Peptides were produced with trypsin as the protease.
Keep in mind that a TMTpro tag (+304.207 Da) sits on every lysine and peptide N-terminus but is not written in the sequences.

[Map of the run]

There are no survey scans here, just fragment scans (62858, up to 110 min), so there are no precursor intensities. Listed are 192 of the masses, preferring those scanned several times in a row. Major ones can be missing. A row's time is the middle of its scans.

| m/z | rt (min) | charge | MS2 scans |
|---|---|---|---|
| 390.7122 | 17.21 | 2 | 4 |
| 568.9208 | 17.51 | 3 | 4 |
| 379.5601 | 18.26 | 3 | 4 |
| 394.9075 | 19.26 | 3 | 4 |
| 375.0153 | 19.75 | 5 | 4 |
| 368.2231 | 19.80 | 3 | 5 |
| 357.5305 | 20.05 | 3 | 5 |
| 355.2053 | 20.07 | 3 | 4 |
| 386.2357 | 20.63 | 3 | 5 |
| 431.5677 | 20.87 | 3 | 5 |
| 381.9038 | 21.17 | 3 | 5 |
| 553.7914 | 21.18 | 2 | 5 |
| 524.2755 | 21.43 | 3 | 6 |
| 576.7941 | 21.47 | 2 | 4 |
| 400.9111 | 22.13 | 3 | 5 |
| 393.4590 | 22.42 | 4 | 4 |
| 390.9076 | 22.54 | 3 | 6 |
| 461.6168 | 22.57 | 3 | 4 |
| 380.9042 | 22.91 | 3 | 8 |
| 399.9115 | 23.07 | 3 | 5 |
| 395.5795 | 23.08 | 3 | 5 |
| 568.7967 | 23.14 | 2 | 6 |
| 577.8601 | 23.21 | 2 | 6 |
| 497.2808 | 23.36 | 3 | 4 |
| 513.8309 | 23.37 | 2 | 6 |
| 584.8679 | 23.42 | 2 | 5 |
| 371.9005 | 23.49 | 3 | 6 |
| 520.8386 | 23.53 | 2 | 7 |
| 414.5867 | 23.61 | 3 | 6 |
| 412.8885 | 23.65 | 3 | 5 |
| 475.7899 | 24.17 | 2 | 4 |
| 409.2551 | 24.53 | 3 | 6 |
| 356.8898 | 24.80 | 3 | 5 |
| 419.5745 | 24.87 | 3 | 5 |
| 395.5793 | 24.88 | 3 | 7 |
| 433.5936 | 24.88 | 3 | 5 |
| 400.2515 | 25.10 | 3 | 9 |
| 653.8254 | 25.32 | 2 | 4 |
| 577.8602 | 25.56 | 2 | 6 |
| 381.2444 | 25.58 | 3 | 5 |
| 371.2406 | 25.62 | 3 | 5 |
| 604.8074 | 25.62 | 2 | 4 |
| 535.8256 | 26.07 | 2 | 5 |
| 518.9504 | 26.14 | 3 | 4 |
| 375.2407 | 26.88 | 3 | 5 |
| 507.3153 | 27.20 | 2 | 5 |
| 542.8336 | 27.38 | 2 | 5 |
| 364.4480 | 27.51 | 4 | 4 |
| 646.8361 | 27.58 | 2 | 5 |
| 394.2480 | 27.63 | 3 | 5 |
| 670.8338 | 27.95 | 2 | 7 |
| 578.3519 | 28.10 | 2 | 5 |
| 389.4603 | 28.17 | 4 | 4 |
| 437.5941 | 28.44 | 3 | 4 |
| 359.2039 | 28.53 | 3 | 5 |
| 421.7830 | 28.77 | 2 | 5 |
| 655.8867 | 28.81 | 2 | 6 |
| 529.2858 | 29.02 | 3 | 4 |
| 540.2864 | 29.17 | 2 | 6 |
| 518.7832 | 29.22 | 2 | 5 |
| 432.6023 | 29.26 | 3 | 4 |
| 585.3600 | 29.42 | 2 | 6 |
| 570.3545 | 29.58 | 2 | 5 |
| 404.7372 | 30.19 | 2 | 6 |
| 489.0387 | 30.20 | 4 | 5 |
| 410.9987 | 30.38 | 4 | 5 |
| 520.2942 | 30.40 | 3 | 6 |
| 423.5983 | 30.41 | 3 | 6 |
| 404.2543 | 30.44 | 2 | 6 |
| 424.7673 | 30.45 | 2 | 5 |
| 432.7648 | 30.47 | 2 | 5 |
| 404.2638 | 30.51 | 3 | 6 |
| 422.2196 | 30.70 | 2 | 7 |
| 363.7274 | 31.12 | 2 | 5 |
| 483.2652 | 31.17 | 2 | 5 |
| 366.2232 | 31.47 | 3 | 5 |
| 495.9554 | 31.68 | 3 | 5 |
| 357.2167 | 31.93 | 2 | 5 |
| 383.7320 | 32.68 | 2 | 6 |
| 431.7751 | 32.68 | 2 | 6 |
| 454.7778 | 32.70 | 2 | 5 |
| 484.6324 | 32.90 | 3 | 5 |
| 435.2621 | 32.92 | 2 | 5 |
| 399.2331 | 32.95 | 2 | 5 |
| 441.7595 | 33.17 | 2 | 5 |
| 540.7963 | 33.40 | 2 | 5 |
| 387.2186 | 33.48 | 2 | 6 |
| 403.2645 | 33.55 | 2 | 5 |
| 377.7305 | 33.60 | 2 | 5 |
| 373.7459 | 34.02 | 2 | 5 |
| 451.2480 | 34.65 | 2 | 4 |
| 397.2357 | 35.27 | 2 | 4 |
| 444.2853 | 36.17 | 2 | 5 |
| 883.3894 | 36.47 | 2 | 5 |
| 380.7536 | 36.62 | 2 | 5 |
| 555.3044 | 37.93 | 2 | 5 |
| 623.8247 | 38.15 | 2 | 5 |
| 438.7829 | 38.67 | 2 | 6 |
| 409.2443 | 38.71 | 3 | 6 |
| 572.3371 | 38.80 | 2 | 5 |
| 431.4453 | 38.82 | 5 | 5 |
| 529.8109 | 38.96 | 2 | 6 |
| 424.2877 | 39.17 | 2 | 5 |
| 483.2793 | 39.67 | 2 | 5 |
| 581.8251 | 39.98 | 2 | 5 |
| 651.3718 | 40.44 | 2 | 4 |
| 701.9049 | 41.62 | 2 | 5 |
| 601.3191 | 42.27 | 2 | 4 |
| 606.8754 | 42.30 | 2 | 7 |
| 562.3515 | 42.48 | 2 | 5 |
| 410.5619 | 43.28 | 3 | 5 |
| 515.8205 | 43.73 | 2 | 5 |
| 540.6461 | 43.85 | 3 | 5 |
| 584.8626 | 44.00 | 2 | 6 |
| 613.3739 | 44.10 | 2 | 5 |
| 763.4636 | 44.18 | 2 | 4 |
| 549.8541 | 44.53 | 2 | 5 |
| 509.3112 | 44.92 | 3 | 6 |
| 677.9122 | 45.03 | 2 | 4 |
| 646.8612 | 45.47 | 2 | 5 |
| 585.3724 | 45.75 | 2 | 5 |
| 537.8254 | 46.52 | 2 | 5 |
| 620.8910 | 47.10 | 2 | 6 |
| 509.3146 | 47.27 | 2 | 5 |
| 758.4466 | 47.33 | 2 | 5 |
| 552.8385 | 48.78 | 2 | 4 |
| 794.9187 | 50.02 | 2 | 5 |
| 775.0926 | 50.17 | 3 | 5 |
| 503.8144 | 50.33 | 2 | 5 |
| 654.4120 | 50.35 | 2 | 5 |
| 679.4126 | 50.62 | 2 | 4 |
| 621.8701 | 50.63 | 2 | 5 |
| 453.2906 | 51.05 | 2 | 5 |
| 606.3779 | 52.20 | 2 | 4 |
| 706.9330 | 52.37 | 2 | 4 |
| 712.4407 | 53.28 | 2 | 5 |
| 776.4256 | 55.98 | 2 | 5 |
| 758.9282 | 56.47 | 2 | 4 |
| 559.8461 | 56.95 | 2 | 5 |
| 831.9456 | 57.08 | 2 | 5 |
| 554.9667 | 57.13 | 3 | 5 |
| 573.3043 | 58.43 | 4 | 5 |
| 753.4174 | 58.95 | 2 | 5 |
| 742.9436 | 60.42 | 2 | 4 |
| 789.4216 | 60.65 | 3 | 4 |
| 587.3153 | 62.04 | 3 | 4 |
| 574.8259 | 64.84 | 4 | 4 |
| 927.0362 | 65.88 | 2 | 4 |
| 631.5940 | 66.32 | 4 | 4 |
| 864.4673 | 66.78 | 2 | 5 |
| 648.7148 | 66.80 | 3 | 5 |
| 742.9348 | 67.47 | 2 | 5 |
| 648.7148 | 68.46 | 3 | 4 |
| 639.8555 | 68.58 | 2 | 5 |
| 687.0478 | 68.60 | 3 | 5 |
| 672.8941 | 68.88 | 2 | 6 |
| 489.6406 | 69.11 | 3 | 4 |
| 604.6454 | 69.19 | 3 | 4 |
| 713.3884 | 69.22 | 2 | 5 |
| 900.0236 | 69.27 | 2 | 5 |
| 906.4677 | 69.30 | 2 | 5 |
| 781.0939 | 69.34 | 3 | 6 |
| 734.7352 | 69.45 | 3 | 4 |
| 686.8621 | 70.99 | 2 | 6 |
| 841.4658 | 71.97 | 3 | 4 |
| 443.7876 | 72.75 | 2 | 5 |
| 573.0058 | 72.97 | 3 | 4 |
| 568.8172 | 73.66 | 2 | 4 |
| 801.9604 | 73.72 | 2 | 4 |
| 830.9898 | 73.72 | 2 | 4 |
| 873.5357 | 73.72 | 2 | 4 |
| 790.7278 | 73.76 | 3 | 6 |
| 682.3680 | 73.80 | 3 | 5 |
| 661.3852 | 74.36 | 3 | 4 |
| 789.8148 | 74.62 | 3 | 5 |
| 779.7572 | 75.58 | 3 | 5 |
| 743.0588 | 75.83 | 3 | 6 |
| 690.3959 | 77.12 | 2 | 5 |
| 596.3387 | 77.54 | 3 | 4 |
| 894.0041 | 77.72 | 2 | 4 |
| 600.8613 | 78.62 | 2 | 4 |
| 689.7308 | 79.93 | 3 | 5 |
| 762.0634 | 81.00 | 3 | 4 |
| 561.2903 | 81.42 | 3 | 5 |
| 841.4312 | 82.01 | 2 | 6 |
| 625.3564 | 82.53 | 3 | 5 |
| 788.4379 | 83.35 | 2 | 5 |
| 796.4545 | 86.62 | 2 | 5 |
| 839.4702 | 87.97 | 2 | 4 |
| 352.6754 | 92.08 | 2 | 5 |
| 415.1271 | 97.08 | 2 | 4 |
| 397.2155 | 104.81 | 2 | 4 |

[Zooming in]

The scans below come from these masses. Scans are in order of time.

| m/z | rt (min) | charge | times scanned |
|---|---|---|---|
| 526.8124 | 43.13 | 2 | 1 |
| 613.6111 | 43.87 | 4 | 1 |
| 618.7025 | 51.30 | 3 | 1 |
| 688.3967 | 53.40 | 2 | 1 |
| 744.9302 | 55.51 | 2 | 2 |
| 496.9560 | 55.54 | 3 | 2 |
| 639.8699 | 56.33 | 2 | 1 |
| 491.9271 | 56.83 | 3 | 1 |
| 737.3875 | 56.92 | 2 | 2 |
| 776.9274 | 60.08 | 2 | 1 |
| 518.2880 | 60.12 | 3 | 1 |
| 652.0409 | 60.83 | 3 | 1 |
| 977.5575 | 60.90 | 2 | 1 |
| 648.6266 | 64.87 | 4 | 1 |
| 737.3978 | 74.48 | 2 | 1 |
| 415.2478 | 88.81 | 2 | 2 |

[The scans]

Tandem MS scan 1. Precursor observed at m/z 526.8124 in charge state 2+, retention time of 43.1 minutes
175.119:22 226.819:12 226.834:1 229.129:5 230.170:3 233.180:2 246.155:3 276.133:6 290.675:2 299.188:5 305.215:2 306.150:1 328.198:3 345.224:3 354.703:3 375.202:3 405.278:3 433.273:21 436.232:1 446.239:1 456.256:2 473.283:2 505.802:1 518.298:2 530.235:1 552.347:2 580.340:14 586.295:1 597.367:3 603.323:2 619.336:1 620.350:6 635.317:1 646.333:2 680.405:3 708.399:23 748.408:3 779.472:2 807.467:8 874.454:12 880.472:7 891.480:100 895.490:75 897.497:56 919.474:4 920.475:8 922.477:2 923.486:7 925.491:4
Fragment ions: 175.119 y1; 246.155 y2; 345.224 y3; 620.350 y6; 433.273 b1; 708.399 b4; 807.467 b5; 229.129 y2-NH3; 328.198 y3-NH3; 603.323 y6-NH3; 405.278 a1; 680.405 a4; 779.472 a5; 518.298 prec-NH3++; 276.133 int GAF; 375.202 int GAFV; 305.215 tag ion
Match: QGAFVAR 90%

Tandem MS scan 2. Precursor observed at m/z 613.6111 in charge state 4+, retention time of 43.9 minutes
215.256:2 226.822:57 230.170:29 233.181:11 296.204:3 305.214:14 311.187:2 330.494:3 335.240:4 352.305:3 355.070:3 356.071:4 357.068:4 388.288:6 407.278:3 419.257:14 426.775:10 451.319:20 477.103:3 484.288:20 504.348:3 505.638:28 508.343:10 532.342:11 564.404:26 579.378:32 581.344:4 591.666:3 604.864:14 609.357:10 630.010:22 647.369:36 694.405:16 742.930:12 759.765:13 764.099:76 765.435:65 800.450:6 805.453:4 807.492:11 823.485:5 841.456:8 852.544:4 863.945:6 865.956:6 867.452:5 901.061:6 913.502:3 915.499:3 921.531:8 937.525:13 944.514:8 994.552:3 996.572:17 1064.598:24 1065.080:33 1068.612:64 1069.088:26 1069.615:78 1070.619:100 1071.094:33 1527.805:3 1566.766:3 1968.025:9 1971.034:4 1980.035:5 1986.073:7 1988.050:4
Fragment ions: 451.319 y1; 564.404 y2; 823.485 y5; 937.525 y6; 742.930 y8++; 800.450 y9++; 852.544 b2; 426.775 b2++; 484.288 b3++; 505.638 b5+++; 591.666 b8+++; 944.514 b9++; 630.010 b9+++; 609.357 prec-NH3++++; 305.214 tag ion
Match: KDDKDNSGDLK 99%

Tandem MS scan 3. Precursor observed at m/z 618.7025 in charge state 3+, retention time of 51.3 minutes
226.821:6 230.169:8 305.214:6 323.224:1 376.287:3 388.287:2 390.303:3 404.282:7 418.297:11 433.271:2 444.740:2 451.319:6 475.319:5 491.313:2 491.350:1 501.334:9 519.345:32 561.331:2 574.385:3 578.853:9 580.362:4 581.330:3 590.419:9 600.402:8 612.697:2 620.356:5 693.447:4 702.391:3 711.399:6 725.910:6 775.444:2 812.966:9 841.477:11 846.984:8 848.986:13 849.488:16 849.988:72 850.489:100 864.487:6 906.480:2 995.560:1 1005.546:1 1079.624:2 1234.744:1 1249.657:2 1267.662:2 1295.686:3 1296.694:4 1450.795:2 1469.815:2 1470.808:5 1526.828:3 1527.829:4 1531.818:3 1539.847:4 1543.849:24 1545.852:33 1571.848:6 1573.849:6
Fragment ions: 451.319 y1; 580.362 y2; 693.447 y3; 1234.744 y8; 725.910 y10++; 404.282 b1; 491.313 b2; 620.356 b3; 906.480 b6; 1005.546 b7; 581.330 b8++; 702.391 b10++; 376.287 a1; 612.697 prec-H2O+++; 305.214 tag ion
Match: VSEGQTVRLEK 90%

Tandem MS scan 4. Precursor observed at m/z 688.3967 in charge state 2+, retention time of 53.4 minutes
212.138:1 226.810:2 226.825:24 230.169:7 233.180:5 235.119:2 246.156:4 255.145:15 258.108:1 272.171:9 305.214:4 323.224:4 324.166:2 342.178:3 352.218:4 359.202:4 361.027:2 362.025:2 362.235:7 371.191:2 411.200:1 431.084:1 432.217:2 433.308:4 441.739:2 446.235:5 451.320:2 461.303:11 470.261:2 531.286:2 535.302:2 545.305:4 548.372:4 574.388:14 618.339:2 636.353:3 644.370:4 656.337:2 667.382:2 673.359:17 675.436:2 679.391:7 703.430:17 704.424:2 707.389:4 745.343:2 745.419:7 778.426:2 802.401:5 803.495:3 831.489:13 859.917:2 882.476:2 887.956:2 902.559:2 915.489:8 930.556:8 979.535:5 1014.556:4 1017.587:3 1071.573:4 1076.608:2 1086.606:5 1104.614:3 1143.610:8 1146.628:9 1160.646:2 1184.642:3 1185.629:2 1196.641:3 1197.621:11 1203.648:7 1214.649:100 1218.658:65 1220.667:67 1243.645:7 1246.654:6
Fragment ions: 272.171 y2; 359.202 y3; 446.235 y4; 545.305 y5; 673.359 y6; 802.401 y7; 915.489 y8; 1014.556 y9; 362.235 b1; 461.303 b2; 574.388 b3; 703.430 b4; 831.489 b5; 930.556 b6; 1017.587 b7; 1104.614 b8; 255.145 y2-NH3; 342.178 y3-NH3; 656.337 y6-NH3; 1086.606 b8-H2O; 1184.642 b9-NH3; 433.308 a2; 675.436 a4; 803.495 a5; 902.559 a6; 679.391 prec-H2O++; 371.191 int LEQ; 470.261 int VLEQ; 305.214 tag ion
Match: GVLEQVSSPR 99%

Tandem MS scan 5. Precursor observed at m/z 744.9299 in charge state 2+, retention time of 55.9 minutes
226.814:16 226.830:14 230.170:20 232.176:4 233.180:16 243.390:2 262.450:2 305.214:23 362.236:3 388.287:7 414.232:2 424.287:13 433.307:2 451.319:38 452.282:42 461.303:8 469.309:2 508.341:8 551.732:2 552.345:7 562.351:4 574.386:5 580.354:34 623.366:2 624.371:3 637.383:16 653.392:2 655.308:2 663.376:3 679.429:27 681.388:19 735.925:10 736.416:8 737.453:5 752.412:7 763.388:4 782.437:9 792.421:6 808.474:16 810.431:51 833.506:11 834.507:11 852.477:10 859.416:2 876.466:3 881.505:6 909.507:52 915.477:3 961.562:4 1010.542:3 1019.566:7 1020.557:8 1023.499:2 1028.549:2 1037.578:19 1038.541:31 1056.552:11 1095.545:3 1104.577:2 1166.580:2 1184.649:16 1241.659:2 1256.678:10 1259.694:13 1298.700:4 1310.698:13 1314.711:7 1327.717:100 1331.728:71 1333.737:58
Fragment ions: 451.319 y1; 679.429 y3; 808.474 y4; 1037.578 y6; 452.282 b1; 681.388 b3; 810.431 b4; 909.507 b5; 1038.541 b6; 433.307 y1-H2O; 562.351 y2-H2O; 1019.566 y6-H2O; 1020.557 y6-NH3; 663.376 b3-H2O; 792.421 b4-H2O; 424.287 a1; 552.345 a2; 653.392 a3; 782.437 a4; 881.505 a5; 1010.542 a6; 735.925 prec-H2O++; 736.416 prec-NH3++; 305.214 tag ion
Match: FQTEVEK 98%

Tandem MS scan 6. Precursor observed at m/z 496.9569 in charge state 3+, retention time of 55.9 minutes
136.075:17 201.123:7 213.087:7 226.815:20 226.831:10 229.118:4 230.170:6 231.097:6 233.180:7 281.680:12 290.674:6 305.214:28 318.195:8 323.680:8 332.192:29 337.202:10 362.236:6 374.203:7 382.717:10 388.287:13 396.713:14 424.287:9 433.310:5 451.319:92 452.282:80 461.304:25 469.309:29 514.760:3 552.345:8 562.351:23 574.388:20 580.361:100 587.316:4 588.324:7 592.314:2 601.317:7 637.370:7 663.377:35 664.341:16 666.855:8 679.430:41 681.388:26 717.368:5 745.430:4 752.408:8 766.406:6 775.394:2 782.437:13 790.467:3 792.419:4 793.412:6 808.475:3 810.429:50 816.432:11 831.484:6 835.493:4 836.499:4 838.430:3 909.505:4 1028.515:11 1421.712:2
Same neutral mass as scan 5, in a different charge state and at about the same time. Shared peaks include that scan's b1, b3, b4, b5, y1, y3 and y4.
Fragment ions: 451.319 y1; 580.361 y2; 679.430 y3; 808.475 y4; 452.282 b1; 681.388 b3; 810.429 b4; 909.505 b5; 433.310 y1-H2O; 562.351 y2-H2O; 281.680 y2-H2O++; 790.467 y4-H2O; 663.377 b3-H2O; 792.419 b4-H2O; 793.412 b4-NH3; 424.287 a1; 552.345 a2; 782.437 a4; 201.123 int EV-CO; 213.087 int TE-H2O; 229.118 int EV; 231.097 int TE; 305.214 tag ion
Match: FQTEVEK 99%

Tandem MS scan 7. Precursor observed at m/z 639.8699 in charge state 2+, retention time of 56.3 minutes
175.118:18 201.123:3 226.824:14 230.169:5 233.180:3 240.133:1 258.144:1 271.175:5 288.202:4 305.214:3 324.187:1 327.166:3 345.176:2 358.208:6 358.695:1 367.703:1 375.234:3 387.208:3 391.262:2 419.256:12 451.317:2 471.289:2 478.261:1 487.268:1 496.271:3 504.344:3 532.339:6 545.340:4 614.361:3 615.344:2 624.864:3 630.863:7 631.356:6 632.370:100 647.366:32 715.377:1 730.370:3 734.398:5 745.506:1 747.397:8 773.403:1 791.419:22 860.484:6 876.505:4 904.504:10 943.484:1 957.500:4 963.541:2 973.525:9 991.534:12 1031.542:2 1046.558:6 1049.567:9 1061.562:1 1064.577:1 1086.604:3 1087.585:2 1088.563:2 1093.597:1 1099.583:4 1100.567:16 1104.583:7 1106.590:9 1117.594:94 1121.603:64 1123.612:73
Fragment ions: 175.118 y1; 288.202 y2; 375.234 y3; 545.340 y5; 632.370 y6; 747.397 y7; 860.484 y8; 419.256 b1; 532.339 b2; 647.366 b3; 734.398 b4; 791.419 b5; 904.504 b6; 991.534 b7; 271.175 y2-NH3; 358.208 y3-NH3; 471.289 y4-NH3; 614.361 y6-H2O; 615.344 y6-NH3; 730.370 y7-NH3; 773.403 b5-H2O; 973.525 b7-H2O; 1086.604 b8-H2O; 1087.585 b8-NH3; 391.262 a1; 504.344 a2; 876.505 a6; 963.541 a7; 630.863 prec-H2O++; 631.356 prec-NH3++; 201.123 int LS; 240.133 int SGL-H2O; 258.144 int SGL; 345.176 int SGLS; 305.214 tag ion
Match: NIDSGLSIR 99%

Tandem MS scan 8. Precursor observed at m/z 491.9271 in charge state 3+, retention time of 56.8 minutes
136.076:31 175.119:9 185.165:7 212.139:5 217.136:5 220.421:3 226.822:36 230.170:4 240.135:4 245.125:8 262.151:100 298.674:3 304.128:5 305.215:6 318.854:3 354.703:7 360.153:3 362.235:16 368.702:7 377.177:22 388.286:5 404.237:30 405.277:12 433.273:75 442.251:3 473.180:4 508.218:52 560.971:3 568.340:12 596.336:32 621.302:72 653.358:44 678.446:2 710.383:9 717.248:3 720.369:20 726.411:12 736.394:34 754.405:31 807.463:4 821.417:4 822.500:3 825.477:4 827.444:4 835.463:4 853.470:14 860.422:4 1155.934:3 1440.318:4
Fragment ions: 175.119 y1; 262.151 y2; 377.177 y3; 508.218 y4; 621.302 y5; 720.369 y6; 821.417 y7; 362.235 b1; 433.273 b2; 596.336 b3; 653.358 b4; 754.405 b5; 853.470 b6; 245.125 y2-NH3; 360.153 y3-NH3; 860.422 y8-H2O; 736.394 b5-H2O; 835.463 b6-H2O; 405.277 a2; 568.340 a3; 726.411 a5; 825.477 a6; 136.076 Y immonium; 305.215 tag ion
Match: GAYGTVIMDSR 99%

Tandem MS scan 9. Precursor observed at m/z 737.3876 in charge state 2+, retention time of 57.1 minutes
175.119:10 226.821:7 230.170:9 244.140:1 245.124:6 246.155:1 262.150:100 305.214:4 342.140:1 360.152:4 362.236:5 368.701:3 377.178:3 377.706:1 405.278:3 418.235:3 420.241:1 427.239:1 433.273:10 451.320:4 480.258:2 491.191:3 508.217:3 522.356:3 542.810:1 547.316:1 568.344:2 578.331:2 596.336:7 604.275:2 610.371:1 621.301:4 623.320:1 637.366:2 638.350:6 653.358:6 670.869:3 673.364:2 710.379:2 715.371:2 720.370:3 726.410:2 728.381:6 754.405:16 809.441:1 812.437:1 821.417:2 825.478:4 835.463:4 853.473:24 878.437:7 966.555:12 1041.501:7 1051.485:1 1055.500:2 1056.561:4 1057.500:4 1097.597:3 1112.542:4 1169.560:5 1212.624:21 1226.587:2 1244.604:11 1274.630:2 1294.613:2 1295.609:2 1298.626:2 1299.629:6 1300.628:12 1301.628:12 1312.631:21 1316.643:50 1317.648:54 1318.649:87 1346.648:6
The same neutral mass as scan 8, at another charge and at about the same time. Shared peaks include that scan's b6, y1, y2, y3, y4, y5, y6 and y7.
Fragment ions: 175.119 y1; 262.150 y2; 377.178 y3; 508.217 y4; 621.301 y5; 720.370 y6; 821.417 y7; 878.437 y8; 1041.501 y9; 1112.542 y10; 362.236 b1; 433.273 b2; 596.336 b3; 653.358 b4; 754.405 b5; 853.473 b6; 966.555 b7; 1097.597 b8; 1212.624 b9; 244.140 y2-H2O; 245.124 y2-NH3; 360.152 y3-NH3; 491.191 y4-NH3; 604.275 y5-NH3; 835.463 b6-H2O; 405.278 a2; 568.344 a3; 726.410 a5; 825.478 a6; 728.381 prec-H2O++; 305.214 tag ion
Match: GAYGTVIMDSR 99%

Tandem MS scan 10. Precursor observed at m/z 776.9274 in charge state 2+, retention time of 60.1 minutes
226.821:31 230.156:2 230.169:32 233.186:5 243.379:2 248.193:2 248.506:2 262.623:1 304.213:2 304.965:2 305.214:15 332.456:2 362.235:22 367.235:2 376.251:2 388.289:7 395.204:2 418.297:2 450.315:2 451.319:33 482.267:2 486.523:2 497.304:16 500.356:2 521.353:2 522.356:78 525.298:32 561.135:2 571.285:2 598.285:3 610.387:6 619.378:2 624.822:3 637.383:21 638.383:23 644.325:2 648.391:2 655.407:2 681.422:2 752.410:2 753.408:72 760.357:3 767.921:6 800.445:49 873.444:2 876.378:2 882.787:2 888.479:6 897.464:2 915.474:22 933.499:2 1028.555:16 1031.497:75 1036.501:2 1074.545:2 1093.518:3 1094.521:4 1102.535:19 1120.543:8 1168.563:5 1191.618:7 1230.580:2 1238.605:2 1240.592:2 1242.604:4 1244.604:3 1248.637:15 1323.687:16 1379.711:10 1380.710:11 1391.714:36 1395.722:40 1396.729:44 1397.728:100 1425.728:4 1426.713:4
Fragment ions: 451.319 y1; 522.356 y2; 637.383 y3; 800.445 y4; 915.474 y5; 1028.555 y6; 1191.618 y7; 362.235 b1; 525.298 b2; 638.383 b3; 753.408 b4; 1031.497 b6; 1102.535 b7; 619.378 y3-H2O; 897.464 y5-H2O; 497.304 a2; 610.387 a3; 1074.545 a7; 767.921 prec-H2O++; 305.214 tag ion
Match: GYLDYDAK 99%

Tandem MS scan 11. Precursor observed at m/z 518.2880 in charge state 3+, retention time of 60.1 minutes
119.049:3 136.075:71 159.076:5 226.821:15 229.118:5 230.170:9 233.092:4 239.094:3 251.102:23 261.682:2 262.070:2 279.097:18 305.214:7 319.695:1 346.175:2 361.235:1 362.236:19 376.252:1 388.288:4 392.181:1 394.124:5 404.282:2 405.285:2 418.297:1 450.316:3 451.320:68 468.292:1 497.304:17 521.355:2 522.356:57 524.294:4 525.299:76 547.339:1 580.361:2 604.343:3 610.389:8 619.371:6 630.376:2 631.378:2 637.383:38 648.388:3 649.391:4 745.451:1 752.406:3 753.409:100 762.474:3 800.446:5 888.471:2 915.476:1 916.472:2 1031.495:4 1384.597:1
Same neutral mass as scan 10, in a different charge state and at about the same time. Shared peaks include that scan's b2, b4, b6, y1, y2, y3, y4 and y5.
Fragment ions: 451.320 y1; 522.356 y2; 261.682 y2++; 637.383 y3; 800.446 y4; 915.476 y5; 362.236 b1; 525.299 b2; 753.409 b4; 916.472 b5; 1031.495 b6; 619.371 y3-H2O; 497.304 a2; 610.389 a3; 888.471 a5; 229.118 int LD; 251.102 int DY-CO; 279.097 int DY; 392.181 int YLD; 394.124 int DYD; 136.075 Y immonium; 305.214 tag ion
Match: GYLDYDAK 99%

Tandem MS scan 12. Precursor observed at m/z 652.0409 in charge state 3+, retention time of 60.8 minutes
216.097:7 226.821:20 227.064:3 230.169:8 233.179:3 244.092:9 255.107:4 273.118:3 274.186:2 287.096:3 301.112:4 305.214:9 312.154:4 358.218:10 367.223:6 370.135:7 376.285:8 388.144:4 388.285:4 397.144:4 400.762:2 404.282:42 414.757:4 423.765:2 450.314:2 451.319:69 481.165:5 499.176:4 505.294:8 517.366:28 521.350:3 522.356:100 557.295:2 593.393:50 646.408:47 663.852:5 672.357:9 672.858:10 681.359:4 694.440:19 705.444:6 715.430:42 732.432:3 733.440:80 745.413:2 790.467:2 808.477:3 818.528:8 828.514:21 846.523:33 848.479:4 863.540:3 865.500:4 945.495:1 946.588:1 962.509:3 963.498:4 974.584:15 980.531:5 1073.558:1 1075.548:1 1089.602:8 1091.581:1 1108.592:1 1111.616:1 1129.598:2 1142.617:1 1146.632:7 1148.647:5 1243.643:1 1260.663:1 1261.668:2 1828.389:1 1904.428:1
Fragment ions: 451.319 y1; 522.356 y2; 593.393 y3; 694.440 y4; 808.477 y5; 865.500 y6; 980.531 y7; 1108.592 y8; 404.282 b1; 517.366 b2; 646.408 b3; 733.440 b4; 846.523 b5; 974.584 b6; 1089.602 b7; 1146.632 b8; 1260.663 b9; 790.467 y5-H2O; 848.479 y6-NH3; 963.498 y7-NH3; 715.430 b4-H2O; 828.514 b5-H2O; 1129.598 b8-NH3; 1243.643 b9-NH3; 376.285 a1; 705.444 a4; 818.528 a5; 946.588 a6; 216.097 int NT; 244.092 int QD; 255.107 int GNT-H2O; 273.118 int GNT; 287.096 int DGN; 301.112 int QDG; 388.144 int DGNT; 305.214 tag ion
Match: VIESIQDGNTAAK 99%

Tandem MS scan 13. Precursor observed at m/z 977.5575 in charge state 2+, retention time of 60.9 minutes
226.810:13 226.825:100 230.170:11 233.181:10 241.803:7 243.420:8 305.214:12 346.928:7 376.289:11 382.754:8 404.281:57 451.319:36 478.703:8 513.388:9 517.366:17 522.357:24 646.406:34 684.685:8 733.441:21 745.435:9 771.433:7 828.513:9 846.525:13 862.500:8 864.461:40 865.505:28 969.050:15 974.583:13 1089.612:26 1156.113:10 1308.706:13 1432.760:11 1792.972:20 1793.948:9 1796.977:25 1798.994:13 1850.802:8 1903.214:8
Same neutral mass as scan 12, at another charge and at about the same time. Shared peaks include that scan's b3, b4, b5, b6, b7, y1, y2 and y6.
Fragment ions: 451.319 y1; 522.357 y2; 865.505 y6; 1308.706 y10; 404.281 b1; 517.366 b2; 646.406 b3; 733.441 b4; 846.525 b5; 974.583 b6; 1089.612 b7; 1432.760 b11; 828.513 b5-H2O; 376.289 a1; 969.050 prec-NH3++; 305.214 tag ion
Match: VIESIQDGNTAAK 99%

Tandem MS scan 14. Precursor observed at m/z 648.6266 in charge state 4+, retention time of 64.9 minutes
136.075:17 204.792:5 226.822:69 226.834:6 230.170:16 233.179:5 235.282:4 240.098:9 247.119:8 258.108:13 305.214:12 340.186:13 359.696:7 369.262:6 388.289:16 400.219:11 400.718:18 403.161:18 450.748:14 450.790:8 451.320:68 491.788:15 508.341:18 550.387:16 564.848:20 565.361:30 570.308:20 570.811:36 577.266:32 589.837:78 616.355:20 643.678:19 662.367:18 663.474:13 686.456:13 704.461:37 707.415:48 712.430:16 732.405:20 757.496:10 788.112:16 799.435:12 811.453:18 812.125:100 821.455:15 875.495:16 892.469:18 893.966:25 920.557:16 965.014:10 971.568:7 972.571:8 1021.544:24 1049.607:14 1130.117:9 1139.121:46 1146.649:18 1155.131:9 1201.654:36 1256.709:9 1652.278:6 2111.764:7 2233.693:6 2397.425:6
Fragment ions: 451.320 y1; 550.387 y2; 663.474 y3; 589.837 y7++; 732.405 y10++; 369.262 b1++; 450.790 b2++; 564.848 b4++; 707.415 b7++; 965.014 b11++; 643.678 b11+++; 136.075 Y immonium; 305.214 tag ion
Match: KYLDAVDERDDLVK 99%

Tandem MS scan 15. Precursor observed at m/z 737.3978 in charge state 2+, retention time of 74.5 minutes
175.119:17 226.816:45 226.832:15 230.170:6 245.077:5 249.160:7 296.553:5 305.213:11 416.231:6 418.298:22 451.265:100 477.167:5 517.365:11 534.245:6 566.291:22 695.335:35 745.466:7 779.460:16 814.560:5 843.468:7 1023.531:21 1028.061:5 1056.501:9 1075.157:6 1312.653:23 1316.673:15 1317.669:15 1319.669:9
Fragment ions: 175.119 y1; 451.265 y3; 566.291 y4; 695.335 y5; 1056.501 y8; 418.298 b1; 517.365 b2; 779.460 b4; 1023.531 b6; 245.077 int DE; 305.213 tag ion
Match: IVFDEN[Deamidated]YIR 99%

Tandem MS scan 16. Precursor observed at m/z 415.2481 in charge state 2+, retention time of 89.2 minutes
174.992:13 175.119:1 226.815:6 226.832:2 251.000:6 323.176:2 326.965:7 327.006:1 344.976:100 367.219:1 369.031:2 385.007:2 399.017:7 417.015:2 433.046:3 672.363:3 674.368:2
Fragment ions: -
Match: unknown

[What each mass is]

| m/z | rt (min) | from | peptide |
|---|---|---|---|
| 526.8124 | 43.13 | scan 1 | QGAFVAR |
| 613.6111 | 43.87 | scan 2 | KDDKDNSGDLK |
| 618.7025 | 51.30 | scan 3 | VSEGQTVRLEK |
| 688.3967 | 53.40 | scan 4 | GVLEQVSSPR |
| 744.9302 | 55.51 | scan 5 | FQTEVEK |
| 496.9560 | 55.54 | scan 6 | FQTEVEK |
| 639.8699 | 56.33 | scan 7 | NIDSGLSIR |
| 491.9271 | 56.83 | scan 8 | GAYGTVIMDSR |
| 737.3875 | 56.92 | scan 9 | GAYGTVIMDSR |
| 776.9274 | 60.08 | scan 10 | GYLDYDAK |
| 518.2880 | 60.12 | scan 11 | GYLDYDAK |
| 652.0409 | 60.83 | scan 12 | VIESIQDGNTAAK |
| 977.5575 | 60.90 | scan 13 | VIESIQDGNTAAK |
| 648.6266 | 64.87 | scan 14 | KYLDAVDERDDLVK |
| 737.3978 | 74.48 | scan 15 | IVFDEN[Deamidated]YIR |
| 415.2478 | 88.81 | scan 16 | unassigned |